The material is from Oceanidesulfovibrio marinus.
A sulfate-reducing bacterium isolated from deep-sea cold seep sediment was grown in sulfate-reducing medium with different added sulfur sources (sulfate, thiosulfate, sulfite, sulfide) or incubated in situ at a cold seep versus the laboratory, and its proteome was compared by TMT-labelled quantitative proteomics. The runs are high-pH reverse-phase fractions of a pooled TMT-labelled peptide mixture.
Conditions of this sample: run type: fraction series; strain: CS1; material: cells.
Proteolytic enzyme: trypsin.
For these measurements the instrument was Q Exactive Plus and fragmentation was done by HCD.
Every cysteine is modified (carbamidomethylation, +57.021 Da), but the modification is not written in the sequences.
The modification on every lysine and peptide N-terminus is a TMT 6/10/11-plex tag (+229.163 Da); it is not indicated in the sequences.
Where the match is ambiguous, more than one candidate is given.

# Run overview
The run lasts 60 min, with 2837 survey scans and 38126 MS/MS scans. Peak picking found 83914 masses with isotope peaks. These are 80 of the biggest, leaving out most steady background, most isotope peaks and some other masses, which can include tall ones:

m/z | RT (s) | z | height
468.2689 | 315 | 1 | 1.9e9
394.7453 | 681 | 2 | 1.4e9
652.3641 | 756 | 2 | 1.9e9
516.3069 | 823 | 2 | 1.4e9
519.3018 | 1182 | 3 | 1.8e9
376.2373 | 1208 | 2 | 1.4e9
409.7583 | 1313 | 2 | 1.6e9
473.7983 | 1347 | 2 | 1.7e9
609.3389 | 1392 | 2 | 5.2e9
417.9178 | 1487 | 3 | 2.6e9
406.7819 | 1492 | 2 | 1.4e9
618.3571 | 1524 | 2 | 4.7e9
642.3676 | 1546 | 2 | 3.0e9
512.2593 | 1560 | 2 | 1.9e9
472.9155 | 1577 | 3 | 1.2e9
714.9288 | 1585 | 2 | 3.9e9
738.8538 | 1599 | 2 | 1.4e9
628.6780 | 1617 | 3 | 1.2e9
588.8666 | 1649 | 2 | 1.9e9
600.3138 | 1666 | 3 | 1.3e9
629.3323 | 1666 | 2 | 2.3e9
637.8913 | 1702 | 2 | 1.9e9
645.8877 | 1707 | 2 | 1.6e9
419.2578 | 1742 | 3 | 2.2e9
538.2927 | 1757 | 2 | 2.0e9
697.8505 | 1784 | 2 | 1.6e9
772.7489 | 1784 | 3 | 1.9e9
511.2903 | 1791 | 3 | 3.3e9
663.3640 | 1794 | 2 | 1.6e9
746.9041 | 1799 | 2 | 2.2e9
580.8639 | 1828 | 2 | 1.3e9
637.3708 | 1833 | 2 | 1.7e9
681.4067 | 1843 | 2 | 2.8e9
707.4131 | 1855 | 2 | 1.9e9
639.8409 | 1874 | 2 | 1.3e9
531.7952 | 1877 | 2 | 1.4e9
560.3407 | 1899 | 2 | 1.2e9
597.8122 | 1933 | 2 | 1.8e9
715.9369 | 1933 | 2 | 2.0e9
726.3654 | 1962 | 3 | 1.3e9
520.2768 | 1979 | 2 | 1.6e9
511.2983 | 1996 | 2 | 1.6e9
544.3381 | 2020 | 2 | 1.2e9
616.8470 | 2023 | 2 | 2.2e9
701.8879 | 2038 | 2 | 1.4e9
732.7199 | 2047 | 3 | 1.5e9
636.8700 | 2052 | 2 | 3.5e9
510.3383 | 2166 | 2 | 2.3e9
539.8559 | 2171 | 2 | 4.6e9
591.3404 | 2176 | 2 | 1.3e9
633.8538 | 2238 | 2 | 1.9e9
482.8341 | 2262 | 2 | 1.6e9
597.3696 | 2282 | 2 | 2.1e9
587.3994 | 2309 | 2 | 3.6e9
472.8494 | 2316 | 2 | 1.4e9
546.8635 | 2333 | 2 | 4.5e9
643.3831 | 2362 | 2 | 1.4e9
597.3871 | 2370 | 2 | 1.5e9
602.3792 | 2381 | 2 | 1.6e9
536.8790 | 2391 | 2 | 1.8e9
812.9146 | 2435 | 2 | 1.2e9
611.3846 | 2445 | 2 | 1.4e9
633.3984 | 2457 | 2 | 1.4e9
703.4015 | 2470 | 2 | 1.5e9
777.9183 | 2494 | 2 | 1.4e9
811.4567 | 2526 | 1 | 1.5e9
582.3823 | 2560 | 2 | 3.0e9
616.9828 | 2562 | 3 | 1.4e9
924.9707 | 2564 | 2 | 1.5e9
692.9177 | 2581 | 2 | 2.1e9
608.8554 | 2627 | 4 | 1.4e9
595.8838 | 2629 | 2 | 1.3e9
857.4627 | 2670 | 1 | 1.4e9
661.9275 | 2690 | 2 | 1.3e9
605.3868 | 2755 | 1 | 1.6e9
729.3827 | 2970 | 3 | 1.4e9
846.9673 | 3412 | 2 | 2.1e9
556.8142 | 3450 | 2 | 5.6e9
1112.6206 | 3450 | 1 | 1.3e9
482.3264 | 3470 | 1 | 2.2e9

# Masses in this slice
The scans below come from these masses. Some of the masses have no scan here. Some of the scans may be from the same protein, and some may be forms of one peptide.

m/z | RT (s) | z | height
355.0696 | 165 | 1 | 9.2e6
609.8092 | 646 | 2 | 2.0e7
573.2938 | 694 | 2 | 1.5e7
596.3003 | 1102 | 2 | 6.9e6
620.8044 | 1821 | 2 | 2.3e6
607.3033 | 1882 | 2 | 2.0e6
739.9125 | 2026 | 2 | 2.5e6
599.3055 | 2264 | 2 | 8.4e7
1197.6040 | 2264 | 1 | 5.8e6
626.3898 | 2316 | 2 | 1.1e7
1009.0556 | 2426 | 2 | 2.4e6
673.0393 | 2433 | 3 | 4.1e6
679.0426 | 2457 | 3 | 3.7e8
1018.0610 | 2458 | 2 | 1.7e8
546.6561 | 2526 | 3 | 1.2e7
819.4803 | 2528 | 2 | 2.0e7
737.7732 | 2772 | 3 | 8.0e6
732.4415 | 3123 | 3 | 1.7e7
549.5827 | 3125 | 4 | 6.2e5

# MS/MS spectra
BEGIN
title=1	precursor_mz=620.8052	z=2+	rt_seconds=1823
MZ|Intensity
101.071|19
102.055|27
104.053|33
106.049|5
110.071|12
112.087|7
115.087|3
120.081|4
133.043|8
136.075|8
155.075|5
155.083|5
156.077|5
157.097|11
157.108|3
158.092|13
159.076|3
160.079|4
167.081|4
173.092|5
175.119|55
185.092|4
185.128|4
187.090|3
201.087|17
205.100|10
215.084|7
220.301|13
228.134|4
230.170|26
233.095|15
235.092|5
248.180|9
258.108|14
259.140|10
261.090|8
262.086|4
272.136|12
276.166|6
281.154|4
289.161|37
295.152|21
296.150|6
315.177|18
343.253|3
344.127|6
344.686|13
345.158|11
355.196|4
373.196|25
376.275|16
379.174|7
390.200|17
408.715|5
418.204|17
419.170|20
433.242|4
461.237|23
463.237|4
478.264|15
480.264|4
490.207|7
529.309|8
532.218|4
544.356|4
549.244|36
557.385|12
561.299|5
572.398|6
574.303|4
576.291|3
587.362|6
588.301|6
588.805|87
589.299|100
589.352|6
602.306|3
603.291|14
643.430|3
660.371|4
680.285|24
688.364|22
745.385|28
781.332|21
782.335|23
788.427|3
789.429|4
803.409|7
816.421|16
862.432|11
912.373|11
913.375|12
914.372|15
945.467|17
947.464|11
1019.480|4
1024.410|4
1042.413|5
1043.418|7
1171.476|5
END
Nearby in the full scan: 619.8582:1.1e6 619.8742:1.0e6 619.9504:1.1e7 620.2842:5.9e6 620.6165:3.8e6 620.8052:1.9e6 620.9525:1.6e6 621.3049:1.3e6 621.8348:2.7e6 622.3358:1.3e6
Fragment matches: 175.119 [y1+ +R], 379.174 [y3+ +M[Oxidation]G], 680.285 [y5+ +WD], 862.432 [b5+], 157.108 [y1-H2O+], 158.092 [y1-NH3+], 315.177 [y3-CH4SO+], 945.467 [b6-CH4SO+], 588.805 [parent-CH4SO++], 104.053 [immonium M], 112.087 [immonium R-NH3], 230.170 [tag ion]
Potential peptides:
- SMIWDM[Oxidation]GR: 90%

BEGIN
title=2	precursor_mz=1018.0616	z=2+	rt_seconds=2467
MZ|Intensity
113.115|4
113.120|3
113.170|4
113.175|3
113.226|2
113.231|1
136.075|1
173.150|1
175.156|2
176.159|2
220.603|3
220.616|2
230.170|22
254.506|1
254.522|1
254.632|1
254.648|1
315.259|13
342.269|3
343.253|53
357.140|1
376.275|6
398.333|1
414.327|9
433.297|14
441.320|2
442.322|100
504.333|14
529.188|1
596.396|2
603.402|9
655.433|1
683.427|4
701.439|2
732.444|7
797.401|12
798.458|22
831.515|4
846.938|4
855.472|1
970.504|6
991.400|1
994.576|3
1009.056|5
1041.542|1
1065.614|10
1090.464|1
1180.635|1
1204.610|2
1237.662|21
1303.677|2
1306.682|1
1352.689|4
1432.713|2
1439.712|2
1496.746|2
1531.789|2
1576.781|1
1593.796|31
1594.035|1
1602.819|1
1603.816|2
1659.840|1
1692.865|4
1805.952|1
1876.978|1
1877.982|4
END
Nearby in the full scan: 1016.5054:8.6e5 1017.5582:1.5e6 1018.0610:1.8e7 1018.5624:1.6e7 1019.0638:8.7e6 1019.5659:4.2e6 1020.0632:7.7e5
Fragment matches: 376.275 [y1+ +K], 433.297 [y2+ +G], 504.333 [y3+ +A], 603.402 [y4+ +V], 732.444 [y5+ +E], 831.515 [y6+ +V], 994.576 [y7+ +Y], 1065.614 [y8+ +A], 1180.635 [y9+ +D], 1237.662 [y10+ +G], 1352.689 [y11+ +N[Deamidated]], 1439.712 [y12+ +S], 1496.746 [y13+ +G], 1593.796 [y14+ +P], 797.401 [y14++], 1692.865 [y15+ +V], 846.938 [y15++], 343.253 [b1+ +I], 442.322 [b2+ +V], 596.396 [b4+ +PG], 683.427 [b5+ +S], 798.458 [b6+ +N[Deamidated]], 855.472 [b7+ +G], 970.504 [b8+ +D], 1041.542 [b9+ +A], 1204.610 [b10+ +Y], 1303.677 [b11+ +V], 1432.713 [b12+ +E], 1531.789 [b13+ +V], 1602.819 [b14+ +A], 1659.840 [b15+ +G], 1576.781 [y14-NH3+], 315.259 [a1+], 414.327 [a2+], 655.433 [a5+], 1009.056 [parent-H2O++], 357.140 [int PGSN[Deamidated]], 529.188 [int PGSN[Deamidated]GD], 136.075 [immonium Y], 230.170 [tag ion], 1603.816 [b14+ isotope]
Potential peptides:
- IVPGSN[Deamidated]GDAYVEVAGK: 99%

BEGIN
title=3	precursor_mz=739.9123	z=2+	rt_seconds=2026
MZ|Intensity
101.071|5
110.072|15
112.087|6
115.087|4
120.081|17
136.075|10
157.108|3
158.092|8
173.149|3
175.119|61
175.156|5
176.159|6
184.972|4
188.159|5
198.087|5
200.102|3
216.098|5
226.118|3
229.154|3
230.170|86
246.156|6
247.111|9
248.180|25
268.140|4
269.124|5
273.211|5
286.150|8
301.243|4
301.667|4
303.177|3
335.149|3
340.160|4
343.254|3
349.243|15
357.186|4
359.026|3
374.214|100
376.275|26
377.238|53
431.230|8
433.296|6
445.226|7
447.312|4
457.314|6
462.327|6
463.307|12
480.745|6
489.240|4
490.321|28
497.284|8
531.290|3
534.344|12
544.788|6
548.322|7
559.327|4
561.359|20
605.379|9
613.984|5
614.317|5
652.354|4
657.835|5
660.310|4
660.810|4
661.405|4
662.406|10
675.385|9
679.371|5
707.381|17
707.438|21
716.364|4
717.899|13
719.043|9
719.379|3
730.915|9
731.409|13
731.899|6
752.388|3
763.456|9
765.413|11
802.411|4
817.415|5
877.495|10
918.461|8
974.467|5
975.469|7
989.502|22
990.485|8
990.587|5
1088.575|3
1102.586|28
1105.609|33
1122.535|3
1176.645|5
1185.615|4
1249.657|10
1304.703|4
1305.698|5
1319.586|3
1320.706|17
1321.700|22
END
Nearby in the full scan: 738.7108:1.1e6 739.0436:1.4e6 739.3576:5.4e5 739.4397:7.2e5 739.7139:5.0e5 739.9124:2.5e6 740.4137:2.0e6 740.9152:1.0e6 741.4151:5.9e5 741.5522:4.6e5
Fragment matches: 175.119 [y1+ +R], 303.177 [y2+ +Q], 374.214 [y3+ +A], 489.240 [y4+ +D], 301.667 [y5++ +L], 716.364 [y6+ +N], 817.415 [y7+ +T], 918.461 [y8+ +T], 989.502 [y9+ +A], 1102.586 [y10+ +I], 377.238 [b1+ +F], 490.321 [b2+ +I], 561.359 [b3+ +A], 662.406 [b4+ +T], 763.456 [b5+ +T], 877.495 [b6+ +N], 990.587 [b7+ +L], 1105.609 [b8+ +D], 1176.645 [b9+ +A], 1304.703 [b10+ +Q], 157.108 [y1-H2O+], 158.092 [y1-NH3+], 286.150 [y2-NH3+], 357.186 [y3-NH3+], 1088.575 [b8-NH3+], 349.243 [a1+], 462.327 [a2+], 198.087 [int TN-H2O], 200.102 [int AQ], 216.098 [int TN], 101.071 [immonium Q], 112.087 [immonium R-NH3], 120.081 [immonium F], 230.170 [tag ion], 1305.698 [b10+ isotope]
Potential peptides:
- FIATTNLDAQR: 99%

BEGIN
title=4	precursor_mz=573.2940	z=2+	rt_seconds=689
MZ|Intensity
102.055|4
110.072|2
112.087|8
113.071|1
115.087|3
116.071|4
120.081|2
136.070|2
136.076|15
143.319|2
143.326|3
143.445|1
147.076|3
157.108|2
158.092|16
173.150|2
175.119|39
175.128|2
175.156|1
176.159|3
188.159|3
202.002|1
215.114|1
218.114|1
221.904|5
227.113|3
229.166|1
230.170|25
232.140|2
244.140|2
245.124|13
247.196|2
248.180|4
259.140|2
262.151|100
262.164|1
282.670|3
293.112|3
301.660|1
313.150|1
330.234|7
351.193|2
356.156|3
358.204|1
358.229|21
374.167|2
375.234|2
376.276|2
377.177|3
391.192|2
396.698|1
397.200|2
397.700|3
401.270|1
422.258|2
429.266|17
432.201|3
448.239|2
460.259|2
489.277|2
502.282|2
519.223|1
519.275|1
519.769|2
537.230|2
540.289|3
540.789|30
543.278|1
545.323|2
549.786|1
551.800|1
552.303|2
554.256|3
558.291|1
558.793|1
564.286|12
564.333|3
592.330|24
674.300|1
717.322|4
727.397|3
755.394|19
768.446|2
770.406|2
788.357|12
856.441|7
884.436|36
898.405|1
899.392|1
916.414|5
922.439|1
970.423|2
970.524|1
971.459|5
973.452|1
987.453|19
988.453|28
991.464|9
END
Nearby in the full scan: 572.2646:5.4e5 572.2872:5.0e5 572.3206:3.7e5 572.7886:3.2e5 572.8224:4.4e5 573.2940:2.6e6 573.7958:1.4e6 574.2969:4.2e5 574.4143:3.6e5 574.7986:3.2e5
Fragment matches: 175.119 [y1+ +R], 262.151 [y2+ +S], 391.192 [y3+ +E], 554.256 [y4+ +Y], 717.322 [y5+ +Y], 788.357 [y6+ +A], 358.229 [b1+ +Q], 429.266 [b2+ +A], 592.330 [b3+ +Y], 755.394 [b4+ +Y], 884.436 [b5+ +E], 971.459 [b6+ +S], 157.108 [y1-H2O+], 158.092 [y1-NH3+], 244.140 [y2-H2O+], 245.124 [y2-NH3+], 374.167 [y3-NH3+], 537.230 [y4-NH3+], 330.234 [a1+], 401.270 [a2+], 564.333 [a3+], 727.397 [a4+], 856.441 [a5+], 564.286 [parent-H2O++], 293.112 [int YE], 102.055 [immonium E], 112.087 [immonium R-NH3], 136.076 [immonium Y], 230.170 [tag ion]
Potential peptides:
- QAYYESR: 99%

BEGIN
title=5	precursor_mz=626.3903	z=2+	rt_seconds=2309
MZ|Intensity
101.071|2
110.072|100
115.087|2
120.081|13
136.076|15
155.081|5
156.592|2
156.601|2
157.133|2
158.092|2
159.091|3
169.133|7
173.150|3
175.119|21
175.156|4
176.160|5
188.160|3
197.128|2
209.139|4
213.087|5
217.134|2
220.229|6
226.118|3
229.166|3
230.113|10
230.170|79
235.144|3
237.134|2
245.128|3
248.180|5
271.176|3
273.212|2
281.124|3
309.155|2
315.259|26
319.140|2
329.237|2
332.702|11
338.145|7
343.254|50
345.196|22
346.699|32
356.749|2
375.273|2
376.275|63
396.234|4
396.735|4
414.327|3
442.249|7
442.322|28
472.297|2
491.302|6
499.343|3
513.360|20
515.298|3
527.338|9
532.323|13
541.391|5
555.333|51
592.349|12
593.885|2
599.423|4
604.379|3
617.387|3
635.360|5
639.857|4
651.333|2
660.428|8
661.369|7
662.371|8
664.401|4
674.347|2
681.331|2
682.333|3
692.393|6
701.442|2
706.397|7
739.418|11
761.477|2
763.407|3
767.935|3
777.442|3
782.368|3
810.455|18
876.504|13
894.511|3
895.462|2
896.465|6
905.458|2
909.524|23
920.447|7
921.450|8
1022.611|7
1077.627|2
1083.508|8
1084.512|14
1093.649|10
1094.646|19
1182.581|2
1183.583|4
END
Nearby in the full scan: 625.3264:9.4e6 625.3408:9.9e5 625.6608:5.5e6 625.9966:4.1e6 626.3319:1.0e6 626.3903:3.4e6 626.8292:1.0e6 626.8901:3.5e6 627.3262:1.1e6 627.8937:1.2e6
Fragment matches: 376.275 [y1+ +K], 491.302 [y2+ +D], 592.349 [y3+ +T], 739.418 [y4+ +F], 810.455 [y5+ +A], 909.524 [y6+ +V], 343.254 [b1+ +I], 442.322 [b2+ +V], 513.360 [b3+ +A], 660.428 [b4+ +F], 761.477 [b5+ +T], 876.504 [b6+ +D], 315.259 [a1+], 414.327 [a2+], 617.387 [parent-H2O++], 120.081 [immonium F], 230.170 [tag ion]
Potential peptides:
- IVAFTDK: 99%

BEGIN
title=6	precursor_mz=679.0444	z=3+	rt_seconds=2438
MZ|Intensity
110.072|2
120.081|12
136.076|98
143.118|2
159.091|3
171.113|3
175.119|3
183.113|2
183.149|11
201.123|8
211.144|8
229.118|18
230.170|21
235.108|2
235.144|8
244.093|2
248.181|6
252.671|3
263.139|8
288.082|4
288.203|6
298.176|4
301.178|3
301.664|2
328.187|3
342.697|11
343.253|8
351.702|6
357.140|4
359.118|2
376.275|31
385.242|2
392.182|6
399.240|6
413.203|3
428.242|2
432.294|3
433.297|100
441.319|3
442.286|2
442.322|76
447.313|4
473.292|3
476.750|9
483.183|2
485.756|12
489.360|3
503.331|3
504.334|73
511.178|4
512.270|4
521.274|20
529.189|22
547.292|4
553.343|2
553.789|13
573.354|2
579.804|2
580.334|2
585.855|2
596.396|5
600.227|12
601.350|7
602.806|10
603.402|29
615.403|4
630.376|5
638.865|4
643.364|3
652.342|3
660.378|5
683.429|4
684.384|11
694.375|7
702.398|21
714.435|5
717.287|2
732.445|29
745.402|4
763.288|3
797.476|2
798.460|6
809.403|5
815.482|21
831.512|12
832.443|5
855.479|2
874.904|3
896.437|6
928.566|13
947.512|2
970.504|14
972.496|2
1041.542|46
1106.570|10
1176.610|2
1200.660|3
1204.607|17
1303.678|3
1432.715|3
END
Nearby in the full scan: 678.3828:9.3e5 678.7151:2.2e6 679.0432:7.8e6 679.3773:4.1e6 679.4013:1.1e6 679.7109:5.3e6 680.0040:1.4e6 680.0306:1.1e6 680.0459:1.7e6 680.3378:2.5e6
The same neutral mass as scan 2, at another charge and at about the same time. Shared peaks include scan 2's b11+, b12+, y1+, y2+, y3+, y4+, y5+ and y6+.
Fragment matches: 376.275 [y1+ +K], 433.297 [y2+ +G], 504.334 [y3+ +A], 252.671 [y3++], 603.402 [y4+ +V], 732.445 [y5+ +E], 831.512 [y6+ +V], 343.253 [b1+ +I], 442.322 [b2+ +V], 596.396 [b4+ +PG], 683.429 [b5+ +S], 798.460 [b6+ +N[Deamidated]], 855.479 [b7+ +G], 970.504 [b8+ +D], 1041.542 [b9+ +A], 1204.607 [b10+ +Y], 1303.678 [b11+ +V], 1432.715 [b12+ +E], 714.435 [y5-H2O+], 1176.610 [a10+], 143.118 [int VA-CO], 171.113 [int VA], 201.123 [int VE-CO], 229.118 [int VE], 235.108 [int AY], 235.144 [int YV-CO], 244.093 [int GDA], 263.139 [int YV], 288.082 [int N[Deamidated]GD], 328.187 [int VEV], 357.140 [int PGSN[Deamidated]], 359.118 [int N[Deamidated]GDA], 392.182 [int YVE], 529.189 [int PGSN[Deamidated]GD], 136.076 [immonium Y], 230.170 [tag ion]
Potential peptides:
- IVPGSN[Deamidated]GDAYVEVAGK: 95%

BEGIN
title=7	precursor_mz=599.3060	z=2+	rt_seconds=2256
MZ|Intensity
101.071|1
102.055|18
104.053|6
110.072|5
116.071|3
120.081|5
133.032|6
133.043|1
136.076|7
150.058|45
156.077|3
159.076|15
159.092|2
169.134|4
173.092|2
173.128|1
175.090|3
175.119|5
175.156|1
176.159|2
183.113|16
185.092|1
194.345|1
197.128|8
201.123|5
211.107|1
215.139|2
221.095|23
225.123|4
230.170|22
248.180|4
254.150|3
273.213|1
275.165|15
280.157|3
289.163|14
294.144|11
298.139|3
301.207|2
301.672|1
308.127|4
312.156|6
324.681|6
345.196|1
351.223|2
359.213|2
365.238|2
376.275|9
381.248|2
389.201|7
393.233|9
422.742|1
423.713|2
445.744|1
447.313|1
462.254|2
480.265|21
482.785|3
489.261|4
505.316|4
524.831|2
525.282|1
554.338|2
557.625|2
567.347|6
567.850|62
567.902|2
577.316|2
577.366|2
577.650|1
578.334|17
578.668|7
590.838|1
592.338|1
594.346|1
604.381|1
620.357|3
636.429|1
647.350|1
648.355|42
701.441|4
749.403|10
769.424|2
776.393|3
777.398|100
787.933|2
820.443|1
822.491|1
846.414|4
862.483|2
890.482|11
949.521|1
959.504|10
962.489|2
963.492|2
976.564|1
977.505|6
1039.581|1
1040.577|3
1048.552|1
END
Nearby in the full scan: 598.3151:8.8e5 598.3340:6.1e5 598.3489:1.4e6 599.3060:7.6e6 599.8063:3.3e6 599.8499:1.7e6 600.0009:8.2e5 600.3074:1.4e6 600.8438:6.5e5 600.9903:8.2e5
Fragment matches: 150.058 [y1+ +M], 221.095 [y2+ +A], 308.127 [y3+ +S], 393.233 [b1+ +Y], 480.265 [b2+ +S], 577.316 [b3+ +P], 648.355 [b4+ +A], 777.398 [b5+ +E], 890.482 [b6+ +I], 977.505 [b7+ +S], 1048.552 [b8+ +A], 462.254 [b2-H2O+], 959.504 [b7-H2O+], 365.238 [a1+], 620.357 [a4+], 749.403 [a5+], 862.483 [a6+], 949.521 [a7+], 159.076 [int SA], 173.128 [int IS-CO], 183.113 [int IS-H2O], 185.092 [int SP], 201.123 [int IS], 298.139 [int PAE], 102.055 [immonium E], 104.053 [immonium M], 136.076 [immonium Y], 230.170 [tag ion]
Potential peptides:
- YSPAEISAM: 99%

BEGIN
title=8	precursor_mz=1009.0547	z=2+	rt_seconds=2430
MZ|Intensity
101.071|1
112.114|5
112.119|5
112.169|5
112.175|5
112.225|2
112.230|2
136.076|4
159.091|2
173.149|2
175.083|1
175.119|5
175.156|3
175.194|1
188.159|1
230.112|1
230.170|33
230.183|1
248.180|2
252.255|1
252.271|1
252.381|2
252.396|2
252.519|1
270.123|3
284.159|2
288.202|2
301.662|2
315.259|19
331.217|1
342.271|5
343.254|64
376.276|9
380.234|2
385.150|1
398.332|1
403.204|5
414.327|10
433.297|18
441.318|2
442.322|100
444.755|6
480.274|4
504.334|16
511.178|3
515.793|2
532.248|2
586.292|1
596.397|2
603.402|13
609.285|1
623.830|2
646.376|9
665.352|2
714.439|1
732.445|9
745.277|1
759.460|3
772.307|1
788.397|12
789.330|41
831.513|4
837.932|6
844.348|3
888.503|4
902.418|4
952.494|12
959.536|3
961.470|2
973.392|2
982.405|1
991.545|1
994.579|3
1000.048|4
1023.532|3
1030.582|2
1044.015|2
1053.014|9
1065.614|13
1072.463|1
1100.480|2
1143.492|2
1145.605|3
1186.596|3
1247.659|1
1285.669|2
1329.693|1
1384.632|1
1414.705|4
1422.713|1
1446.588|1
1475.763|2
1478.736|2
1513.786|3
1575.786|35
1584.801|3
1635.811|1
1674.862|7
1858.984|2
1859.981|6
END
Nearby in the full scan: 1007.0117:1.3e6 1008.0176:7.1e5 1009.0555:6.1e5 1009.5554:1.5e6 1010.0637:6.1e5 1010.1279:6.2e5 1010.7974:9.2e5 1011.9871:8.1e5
Relative to scan 2, the neutral mass is about 18.01 Da lighter. Recurring here: scan 2's y1+, y2+, y3+, y4+, y5+, y6+, y7+ and y8+. Moved by the same mass: that scan's b8+ to 952.494, b9+ to 1023.532, b10+ to 1186.596, b11+ to 1285.669, b12+ to 1414.705.
Fragment matches: 376.276 [y1+ +K], 433.297 [y2+ +G], 504.334 [y3+ +A], 603.402 [y4+ +V], 732.445 [y5+ +E], 831.513 [y6+ +V], 994.579 [y7+ +Y], 1065.614 [y8+ +A], 1478.736 [y13+], 1575.786 [y14+ +P], 788.397 [y14++], 1674.862 [y15+ +V], 837.932 [y15++], 343.254 [b1+ +I], 442.322 [b2+ +V], 596.397 [b4+ +PG], 952.494 [b8+], 1023.532 [b9+ +A], 1186.596 [b10+ +Y], 1285.669 [b11+ +V], 1414.705 [b12+ +E], 1513.786 [b13+ +V], 1584.801 [b14+ +A], 714.439 [y5-H2O+], 315.259 [a1+], 414.327 [a2+], 1000.048 [parent-H2O++], 511.178 [int PGSN[Ammonia-loss]GD], 136.076 [immonium Y], 230.170 [tag ion]
Potential peptides:
- IVPGSN[Ammonia-loss]GDAYVEVAGK: 70%
- another sequence or form: 30%

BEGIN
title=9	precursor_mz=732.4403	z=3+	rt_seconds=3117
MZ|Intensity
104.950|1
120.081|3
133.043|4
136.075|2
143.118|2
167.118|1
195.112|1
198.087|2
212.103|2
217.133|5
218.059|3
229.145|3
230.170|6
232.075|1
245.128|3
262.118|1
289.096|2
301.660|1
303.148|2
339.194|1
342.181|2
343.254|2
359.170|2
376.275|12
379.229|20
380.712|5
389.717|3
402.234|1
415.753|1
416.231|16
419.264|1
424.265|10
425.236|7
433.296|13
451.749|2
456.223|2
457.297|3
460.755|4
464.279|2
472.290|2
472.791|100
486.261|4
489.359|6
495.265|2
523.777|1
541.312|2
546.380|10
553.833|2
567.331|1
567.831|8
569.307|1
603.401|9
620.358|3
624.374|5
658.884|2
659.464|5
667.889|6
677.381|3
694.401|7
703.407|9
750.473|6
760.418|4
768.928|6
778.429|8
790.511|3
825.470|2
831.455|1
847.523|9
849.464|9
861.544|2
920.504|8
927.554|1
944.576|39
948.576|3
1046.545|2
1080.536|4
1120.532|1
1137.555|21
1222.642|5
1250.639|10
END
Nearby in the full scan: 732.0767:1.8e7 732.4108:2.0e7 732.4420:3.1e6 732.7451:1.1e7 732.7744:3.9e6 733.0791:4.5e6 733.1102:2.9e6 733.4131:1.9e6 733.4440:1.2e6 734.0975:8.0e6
Fragment matches: 376.275 [y1+ +K], 433.296 [y2+ +G], 546.380 [y3+ +L], 659.464 [y4+ +I], 790.511 [y5+ +M], 861.544 [y6+ +A], 948.576 [y7+ +S], 419.264 [b3++ +KYS], 567.831 [b6++ +PAE], 624.374 [b7++ +I], 667.889 [b8++ +S], 703.407 [b9++ +A], 768.928 [b10++ +M], 825.470 [b11++ +I], 658.884 [b8-H2O++], 694.401 [b9-H2O++], 760.418 [b10-NH3++], 136.075 [immonium Y], 230.170 [tag ion]
Potential peptides:
- KYSPAEISAMILGK: 99%
Likely interfering peptide: LNYGTAACGIPPFNLK (3+), giving 457.297 [b2+], 489.359 [y2+], 603.401 [y3+], 620.358 [b3+], 677.381 [b4+], 750.473 [y4+], 778.429 [b5+], 847.523 [y5+], 849.464 [b6+], 920.504 [b7+], 944.576 [y6+], 1080.536 [b8+], 1137.555 [b9+], 1250.639 [b10+]

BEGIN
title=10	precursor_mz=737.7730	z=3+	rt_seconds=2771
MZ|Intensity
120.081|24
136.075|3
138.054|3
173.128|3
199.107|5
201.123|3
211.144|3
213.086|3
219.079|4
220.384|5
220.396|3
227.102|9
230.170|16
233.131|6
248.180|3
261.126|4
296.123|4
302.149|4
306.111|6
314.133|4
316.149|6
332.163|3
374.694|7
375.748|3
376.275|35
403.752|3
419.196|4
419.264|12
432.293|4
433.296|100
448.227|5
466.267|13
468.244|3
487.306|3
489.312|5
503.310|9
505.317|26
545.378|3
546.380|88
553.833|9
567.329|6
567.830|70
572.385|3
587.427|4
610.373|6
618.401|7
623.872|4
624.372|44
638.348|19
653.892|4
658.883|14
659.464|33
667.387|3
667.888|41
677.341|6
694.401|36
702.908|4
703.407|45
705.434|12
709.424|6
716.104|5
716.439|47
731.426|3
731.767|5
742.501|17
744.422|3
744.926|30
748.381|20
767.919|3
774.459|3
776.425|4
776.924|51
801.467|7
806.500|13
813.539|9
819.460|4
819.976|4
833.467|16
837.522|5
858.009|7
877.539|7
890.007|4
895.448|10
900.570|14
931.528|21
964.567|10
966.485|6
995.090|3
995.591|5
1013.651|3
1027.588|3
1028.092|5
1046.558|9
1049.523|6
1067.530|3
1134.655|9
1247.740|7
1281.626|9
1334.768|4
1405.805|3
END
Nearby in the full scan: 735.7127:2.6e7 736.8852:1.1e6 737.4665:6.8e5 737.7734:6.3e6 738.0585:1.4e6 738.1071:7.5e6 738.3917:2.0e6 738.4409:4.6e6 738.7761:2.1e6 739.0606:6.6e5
Against scan 9, the neutral mass is about 16.00 Da heavier. Recurring here: scan 9's b6++, b7++, b8++, b9++, y1+, y2+, y3+ and y4+. Shifted by that mass, divided by the ion's charge: scan 9's b10++ to 776.924, b11++ to 833.467, y5+ to 806.500, y6+ to 877.539, y7+ to 964.567.
Fragment matches: 376.275 [y1+ +K], 433.296 [y2+ +G], 546.380 [y3+ +L], 659.464 [y4+ +I], 806.500 [y5+ +M[Oxidation]], 403.752 [y5++], 877.539 [y6+ +A], 964.567 [y7+ +S], 587.427 [b1+ +K], 375.748 [b2++ +Y], 837.522 [b3+ +S], 419.264 [b3++], 503.310 [b5++ +PA], 1134.655 [b6+ +E], 567.830 [b6++], 1247.740 [b7+ +I], 624.372 [b7++], 1334.768 [b8+ +S], 667.888 [b8++], 1405.805 [b9+ +A], 703.407 [b9++], 776.924 [b10++ +M[Oxidation]], 833.467 [b11++ +I], 890.007 [b12++ +L], 742.501 [y5-CH4SO+], 813.539 [y6-CH4SO+], 900.570 [y7-CH4SO+], 1013.651 [y8-CH4SO+], 658.883 [b8-H2O++], 694.401 [b9-H2O++], 767.919 [b10-H2O++], 716.439 [parent-CH4SO+++], 731.767 [parent-H2O+++], 173.128 [int IS-CO], 201.123 [int IS], 219.079 [int AM[Oxidation]], 233.131 [int M[Oxidation]I-CO], 261.126 [int M[Oxidation]I], 306.111 [int SAM[Oxidation]], 332.163 [int AM[Oxidation]I], 419.196 [int ISAM[Oxidation]], 136.075 [immonium Y], 230.170 [tag ion]
Potential peptides:
- KYSPAEISAM[Oxidation]ILGK: 99%

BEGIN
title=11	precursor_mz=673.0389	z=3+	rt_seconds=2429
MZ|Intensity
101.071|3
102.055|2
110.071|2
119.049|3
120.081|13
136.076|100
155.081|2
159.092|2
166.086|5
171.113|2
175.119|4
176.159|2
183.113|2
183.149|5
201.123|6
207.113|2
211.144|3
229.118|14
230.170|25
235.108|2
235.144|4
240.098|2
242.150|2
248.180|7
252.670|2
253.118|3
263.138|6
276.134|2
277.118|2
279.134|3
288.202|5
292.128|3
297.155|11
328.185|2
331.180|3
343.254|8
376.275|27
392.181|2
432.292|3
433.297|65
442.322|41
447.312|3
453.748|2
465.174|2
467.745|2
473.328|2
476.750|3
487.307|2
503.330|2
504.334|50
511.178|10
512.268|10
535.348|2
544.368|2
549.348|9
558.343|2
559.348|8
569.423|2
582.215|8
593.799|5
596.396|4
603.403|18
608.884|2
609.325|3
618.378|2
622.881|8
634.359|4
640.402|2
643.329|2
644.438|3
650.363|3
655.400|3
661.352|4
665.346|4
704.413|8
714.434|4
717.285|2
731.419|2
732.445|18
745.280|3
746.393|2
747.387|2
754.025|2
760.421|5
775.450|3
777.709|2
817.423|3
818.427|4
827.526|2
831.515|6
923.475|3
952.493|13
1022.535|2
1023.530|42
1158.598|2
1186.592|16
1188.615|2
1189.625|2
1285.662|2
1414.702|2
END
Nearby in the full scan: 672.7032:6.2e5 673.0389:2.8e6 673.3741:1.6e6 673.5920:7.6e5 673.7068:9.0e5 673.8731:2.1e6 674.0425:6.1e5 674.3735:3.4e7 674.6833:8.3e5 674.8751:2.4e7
Relative to scan 2, the neutral mass is about 18.01 Da lighter. Shared peaks include that scan's b2+, b4+, y1+, y2+, y3+, y4+, y5+ and y6+. Shifted by that mass: scan 2's b8+ to 952.493, b9+ to 1023.530, b10+ to 1186.592, b11+ to 1285.662, b12+ to 1414.702.
Fragment matches: 376.275 [y1+ +K], 433.297 [y2+ +G], 504.334 [y3+ +A], 252.670 [y3++], 603.403 [y4+ +V], 732.445 [y5+ +E], 831.515 [y6+ +V], 343.254 [b1+ +I], 442.322 [b2+ +V], 596.396 [b4+ +PG], 952.493 [b8+], 1023.530 [b9+ +A], 1186.592 [b10+ +Y], 1285.662 [b11+ +V], 1414.702 [b12+ +E], 487.307 [y3-NH3+], 714.434 [y5-H2O+], 1158.598 [a10+], 155.081 [int PG], 171.113 [int VA], 201.123 [int VE-CO], 207.113 [int AY-CO], 229.118 [int VE], 235.108 [int AY], 235.144 [int YV-CO], 263.138 [int YV], 328.185 [int VEV], 392.181 [int YVE], 511.178 [int PGSN[Ammonia-loss]GD], 102.055 [immonium E], 136.076 [immonium Y], 230.170 [tag ion]
Potential peptides:
- IVPGSN[Ammonia-loss]GDAYVEVAGK: 70%
- another sequence or form: 30%

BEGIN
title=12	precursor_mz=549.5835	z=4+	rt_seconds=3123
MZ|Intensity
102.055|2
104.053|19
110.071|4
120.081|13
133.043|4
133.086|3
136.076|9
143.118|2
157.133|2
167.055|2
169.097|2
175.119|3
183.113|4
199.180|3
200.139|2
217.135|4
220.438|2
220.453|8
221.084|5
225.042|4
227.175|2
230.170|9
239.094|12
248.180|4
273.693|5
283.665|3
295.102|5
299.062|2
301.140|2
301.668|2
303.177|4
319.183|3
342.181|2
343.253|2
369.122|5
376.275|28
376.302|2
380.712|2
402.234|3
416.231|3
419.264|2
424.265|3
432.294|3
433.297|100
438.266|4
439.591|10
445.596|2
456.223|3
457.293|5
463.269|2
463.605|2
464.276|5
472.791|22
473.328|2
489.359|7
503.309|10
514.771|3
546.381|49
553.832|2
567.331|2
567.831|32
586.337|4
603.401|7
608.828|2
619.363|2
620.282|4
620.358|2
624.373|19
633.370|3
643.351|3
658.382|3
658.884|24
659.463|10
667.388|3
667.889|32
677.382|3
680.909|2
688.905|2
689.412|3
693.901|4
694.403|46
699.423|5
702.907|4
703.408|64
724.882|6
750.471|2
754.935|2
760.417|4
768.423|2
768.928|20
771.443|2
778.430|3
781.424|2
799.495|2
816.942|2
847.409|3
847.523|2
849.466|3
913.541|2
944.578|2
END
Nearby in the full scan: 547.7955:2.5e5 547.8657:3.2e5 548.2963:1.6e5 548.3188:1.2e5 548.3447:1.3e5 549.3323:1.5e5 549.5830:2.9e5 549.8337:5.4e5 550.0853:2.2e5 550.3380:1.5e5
Same neutral mass as scan 9, at another charge and at about the same time. Recurring here: scan 9's b7++, b8++, b9++, b10++, y1+, y2+, y3+ and y4+.
Fragment matches: 376.275 [y1+ +K], 433.297 [y2+ +G], 546.381 [y3+ +L], 273.693 [y3++], 659.463 [y4+ +I], 419.264 [b3++ +KYS], 503.309 [b5++ +PA], 567.831 [b6++ +E], 624.373 [b7++ +I], 667.889 [b8++ +S], 703.408 [b9++ +A], 768.928 [b10++ +M], 658.884 [b8-H2O++], 694.403 [b9-H2O++], 760.417 [b10-NH3++], 169.097 [int PA], 199.180 [int IL-CO], 227.175 [int IL], 102.055 [immonium E], 104.053 [immonium M], 136.076 [immonium Y], 230.170 [tag ion]
Potential peptides:
- KYSPAEISAMILGK: 99%
Likely interfering peptide: INELVNLAMDQR (3+), giving 175.119 [y1+], 303.177 [y2+], 457.293 [b2+], 586.337 [b3+], 620.282 [y5+], 699.423 [b4+], 847.409 [y7+]

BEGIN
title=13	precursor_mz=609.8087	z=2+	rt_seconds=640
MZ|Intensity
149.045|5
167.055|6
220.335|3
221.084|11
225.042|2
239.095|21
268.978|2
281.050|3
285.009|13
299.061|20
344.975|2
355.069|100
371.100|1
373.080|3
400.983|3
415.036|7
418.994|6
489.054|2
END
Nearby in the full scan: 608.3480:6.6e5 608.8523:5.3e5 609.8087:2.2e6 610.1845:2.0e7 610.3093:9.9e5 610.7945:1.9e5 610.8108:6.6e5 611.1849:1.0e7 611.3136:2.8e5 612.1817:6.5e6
Fragment matches: none
Potential peptides:
- CVTNPEGGR: 60%
- another sequence or form: 40%

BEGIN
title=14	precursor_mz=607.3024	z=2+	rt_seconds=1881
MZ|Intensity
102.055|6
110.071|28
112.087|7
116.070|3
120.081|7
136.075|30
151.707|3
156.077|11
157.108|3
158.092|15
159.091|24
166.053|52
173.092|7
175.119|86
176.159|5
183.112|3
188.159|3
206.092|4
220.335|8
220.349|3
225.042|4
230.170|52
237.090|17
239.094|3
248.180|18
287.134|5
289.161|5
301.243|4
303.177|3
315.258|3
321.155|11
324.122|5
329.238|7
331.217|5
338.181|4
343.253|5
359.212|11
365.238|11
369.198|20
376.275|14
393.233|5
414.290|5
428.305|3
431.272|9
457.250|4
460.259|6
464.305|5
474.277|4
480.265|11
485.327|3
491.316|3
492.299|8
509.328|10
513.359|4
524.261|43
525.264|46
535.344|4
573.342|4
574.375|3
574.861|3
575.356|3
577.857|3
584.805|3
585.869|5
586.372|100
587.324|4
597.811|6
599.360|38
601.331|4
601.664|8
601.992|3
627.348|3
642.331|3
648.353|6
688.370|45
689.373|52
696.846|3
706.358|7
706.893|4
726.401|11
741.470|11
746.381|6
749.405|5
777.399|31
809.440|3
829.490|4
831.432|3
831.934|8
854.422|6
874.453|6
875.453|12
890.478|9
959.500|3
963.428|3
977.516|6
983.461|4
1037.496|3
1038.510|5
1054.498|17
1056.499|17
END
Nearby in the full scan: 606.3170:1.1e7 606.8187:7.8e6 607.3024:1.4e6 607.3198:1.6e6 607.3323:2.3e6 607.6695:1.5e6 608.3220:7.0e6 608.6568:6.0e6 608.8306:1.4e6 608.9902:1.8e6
Compared with scan 7, this peptide measures about 15.99 Da heavier. The peaks in common include scan 7's b1+, b2+, b4+, b5+, b6+ and b7+. Moved by the same mass: that scan's y1+ to 166.053, y2+ to 237.090, y3+ to 324.122.
Fragment matches: 166.053 [y1+ +M[Oxidation]], 237.090 [y2+ +A], 324.122 [y3+ +S], 393.233 [b1+ +Y], 480.265 [b2+ +S], 648.353 [b4+ +PA], 777.399 [b5+ +E], 890.478 [b6+ +I], 977.516 [b7+ +S], 173.092 [y2-CH4SO+], 959.500 [b7-H2O+], 365.238 [a1+], 749.405 [a5+], 102.055 [immonium E], 136.075 [immonium Y], 230.170 [tag ion]
Potential peptides:
- YSPAEISAM[Oxidation]: 99%

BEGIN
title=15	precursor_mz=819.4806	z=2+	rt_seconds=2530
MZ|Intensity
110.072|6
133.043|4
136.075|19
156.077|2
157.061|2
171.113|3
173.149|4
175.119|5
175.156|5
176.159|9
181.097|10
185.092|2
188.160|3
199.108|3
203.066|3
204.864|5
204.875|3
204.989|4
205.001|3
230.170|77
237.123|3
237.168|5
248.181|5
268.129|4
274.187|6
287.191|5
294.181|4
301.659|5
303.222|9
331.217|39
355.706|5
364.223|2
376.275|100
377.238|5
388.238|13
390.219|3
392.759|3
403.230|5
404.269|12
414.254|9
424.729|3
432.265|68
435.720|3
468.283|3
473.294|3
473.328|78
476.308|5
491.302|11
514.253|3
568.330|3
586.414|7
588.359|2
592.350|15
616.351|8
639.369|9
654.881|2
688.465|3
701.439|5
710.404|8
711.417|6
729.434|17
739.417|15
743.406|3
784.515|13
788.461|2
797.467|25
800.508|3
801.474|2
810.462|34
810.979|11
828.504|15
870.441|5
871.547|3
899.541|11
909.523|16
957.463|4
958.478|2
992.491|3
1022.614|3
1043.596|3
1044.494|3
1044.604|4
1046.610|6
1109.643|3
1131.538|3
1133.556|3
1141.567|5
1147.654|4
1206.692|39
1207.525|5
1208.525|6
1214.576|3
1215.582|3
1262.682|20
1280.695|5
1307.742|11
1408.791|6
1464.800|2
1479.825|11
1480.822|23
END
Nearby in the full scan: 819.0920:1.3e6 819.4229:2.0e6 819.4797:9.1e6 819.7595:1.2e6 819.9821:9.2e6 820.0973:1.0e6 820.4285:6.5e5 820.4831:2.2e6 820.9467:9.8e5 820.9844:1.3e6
Against scan 5, this peptide measures about 386.18 Da heavier. The peaks in common include scan 5's y1+, y2+, y3+, y4+, y5+ and y6+. Moved by the same mass: that scan's b1+ to 729.434 (b5+ here), b2+ to 828.504 (b6+ here), b3+ to 899.541 (b7+ here), b4+ to 1046.610 (b8+ here), b5+ to 1147.654 (b9+ here).
Fragment matches: 376.275 [y1+ +K], 491.302 [y2+ +D], 592.350 [y3+ +T], 739.417 [y4+ +F], 810.462 [y5+ +A], 909.523 [y6+ +V], 1022.614 [y7+ +I], 1109.643 [y8+ +S], 1206.692 [y9+ +P], 1307.742 [y10+ +T], 331.217 [b1+ +T], 432.265 [b2+ +T], 616.351 [b4+ +PS], 729.434 [b5+ +I], 828.504 [b6+ +V], 899.541 [b7+ +A], 1046.610 [b8+ +F], 1147.654 [b9+ +T], 1262.682 [b10+ +D], 473.294 [y2-H2O+], 414.254 [b2-H2O+], 711.417 [b5-H2O+], 303.222 [a1+], 404.269 [a2+], 588.359 [a4+], 701.439 [a5+], 800.508 [a6+], 871.547 [a7+], 171.113 [int VA], 181.097 [int TP-H2O], 185.092 [int PS], 199.108 [int TP], 468.283 [int PSIVA], 230.170 [tag ion]
Potential peptides:
- TTPSIVAFTDK: 99%

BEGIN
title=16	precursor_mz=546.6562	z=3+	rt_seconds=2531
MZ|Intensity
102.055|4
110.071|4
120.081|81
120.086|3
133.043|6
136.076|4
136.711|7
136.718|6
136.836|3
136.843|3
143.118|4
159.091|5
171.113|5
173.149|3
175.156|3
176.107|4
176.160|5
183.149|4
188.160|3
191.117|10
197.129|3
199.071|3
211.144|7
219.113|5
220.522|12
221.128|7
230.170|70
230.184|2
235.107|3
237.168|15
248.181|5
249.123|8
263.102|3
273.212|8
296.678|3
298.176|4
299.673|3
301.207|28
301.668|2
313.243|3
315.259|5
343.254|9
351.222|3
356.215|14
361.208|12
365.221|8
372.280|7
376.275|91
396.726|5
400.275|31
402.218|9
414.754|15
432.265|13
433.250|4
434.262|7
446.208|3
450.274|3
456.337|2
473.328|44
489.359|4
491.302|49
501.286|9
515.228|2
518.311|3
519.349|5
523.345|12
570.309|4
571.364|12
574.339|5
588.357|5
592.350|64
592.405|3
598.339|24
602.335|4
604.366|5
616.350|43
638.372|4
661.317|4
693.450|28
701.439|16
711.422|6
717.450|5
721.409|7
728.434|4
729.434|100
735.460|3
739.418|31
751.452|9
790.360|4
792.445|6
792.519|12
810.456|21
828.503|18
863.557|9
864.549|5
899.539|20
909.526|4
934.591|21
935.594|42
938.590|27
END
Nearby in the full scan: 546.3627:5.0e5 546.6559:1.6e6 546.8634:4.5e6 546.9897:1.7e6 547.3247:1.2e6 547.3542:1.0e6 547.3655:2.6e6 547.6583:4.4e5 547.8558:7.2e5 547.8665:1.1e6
The same neutral mass as scan 15, in a different charge state and at about the same time. Recurring here: that scan's b6+, b7+, y1+, y2+, y3+, y4+, y5+ and y6+.
Fragment matches: 376.275 [y1+ +K], 491.302 [y2+ +D], 592.350 [y3+ +T], 296.678 [y3++], 739.418 [y4+ +F], 810.456 [y5+ +A], 909.526 [y6+ +V], 432.265 [b2+ +TT], 616.350 [b4+ +PS], 729.434 [b5+ +I], 828.503 [b6+ +V], 899.539 [b7+ +A], 574.339 [y3-H2O+], 721.409 [y4-H2O+], 361.208 [y4-H2O++], 792.445 [y5-H2O+], 396.726 [y5-H2O++], 598.339 [b4-H2O+], 711.422 [b5-H2O+], 701.439 [a5+], 143.118 [int VA-CO], 171.113 [int VA], 191.117 [int AF-CO], 219.113 [int AF], 221.128 [int FT-CO], 249.123 [int FT], 298.176 [int PSI], 120.081 [immonium F], 230.170 [tag ion]
Potential peptides:
- TTPSIVAFTDK: 99%
Likely interfering peptide: GDVCETCSPLVFDPK (4+), giving 402.218 [b2+], 473.328 [y2+], 501.286 [b3+], 588.357 [y3+], 661.317 [b4+], 790.360 [b5+]

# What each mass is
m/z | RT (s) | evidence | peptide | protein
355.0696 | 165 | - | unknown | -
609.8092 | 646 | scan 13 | CVTNPEGGR (uncertain) | dnaK, if the peptide is right
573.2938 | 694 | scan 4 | QAYYESR | PNPLA domain-containing protein (A0ABX6NDT2)
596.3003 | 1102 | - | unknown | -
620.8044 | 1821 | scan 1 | SMIWDM[Oxidation]GR | PNPLA domain-containing protein (A0ABX6NDT2)
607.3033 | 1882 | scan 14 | YSPAEISAM[Oxidation] | dnaK
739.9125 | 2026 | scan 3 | FIATTNLDAQR | PNPLA domain-containing protein (A0ABX6NDT2)
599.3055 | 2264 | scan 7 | YSPAEISAM | dnaK
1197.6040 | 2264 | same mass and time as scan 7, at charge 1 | YSPAEISAM | dnaK
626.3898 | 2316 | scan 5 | IVAFTDK | dnaK
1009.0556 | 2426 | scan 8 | IVPGSN[Ammonia-loss]GDAYVEVAGK (uncertain) | dnaK, if the peptide is right
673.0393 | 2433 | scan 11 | IVPGSN[Ammonia-loss]GDAYVEVAGK (uncertain) | dnaK, if the peptide is right
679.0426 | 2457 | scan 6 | IVPGSN[Deamidated]GDAYVEVAGK | dnaK
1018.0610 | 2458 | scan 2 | IVPGSN[Deamidated]GDAYVEVAGK | dnaK
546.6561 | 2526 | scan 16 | TTPSIVAFTDK | dnaK
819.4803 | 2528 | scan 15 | TTPSIVAFTDK | dnaK
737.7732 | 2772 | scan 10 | KYSPAEISAM[Oxidation]ILGK | dnaK
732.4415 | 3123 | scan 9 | KYSPAEISAMILGK | dnaK
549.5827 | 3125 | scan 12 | KYSPAEISAMILGK | dnaK

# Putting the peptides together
- Scans 1, 3 and 4: 3 peptides of PNPLA domain-containing protein (E8L03_05415, A0ABX6NDT2). These scans cover residues 75-81 and 208-226 of its 405 residues.
- Scans 2, 5, 6, 7, 9, 10, 12, 14, 15 and 16: 5 peptides of Chaperone protein DnaK (dnaK, A0A6P1ZEN0). These scans cover residues 35-45 and 92-121 of its 638 residues. Scans 8, 11 and 13 may belong here too.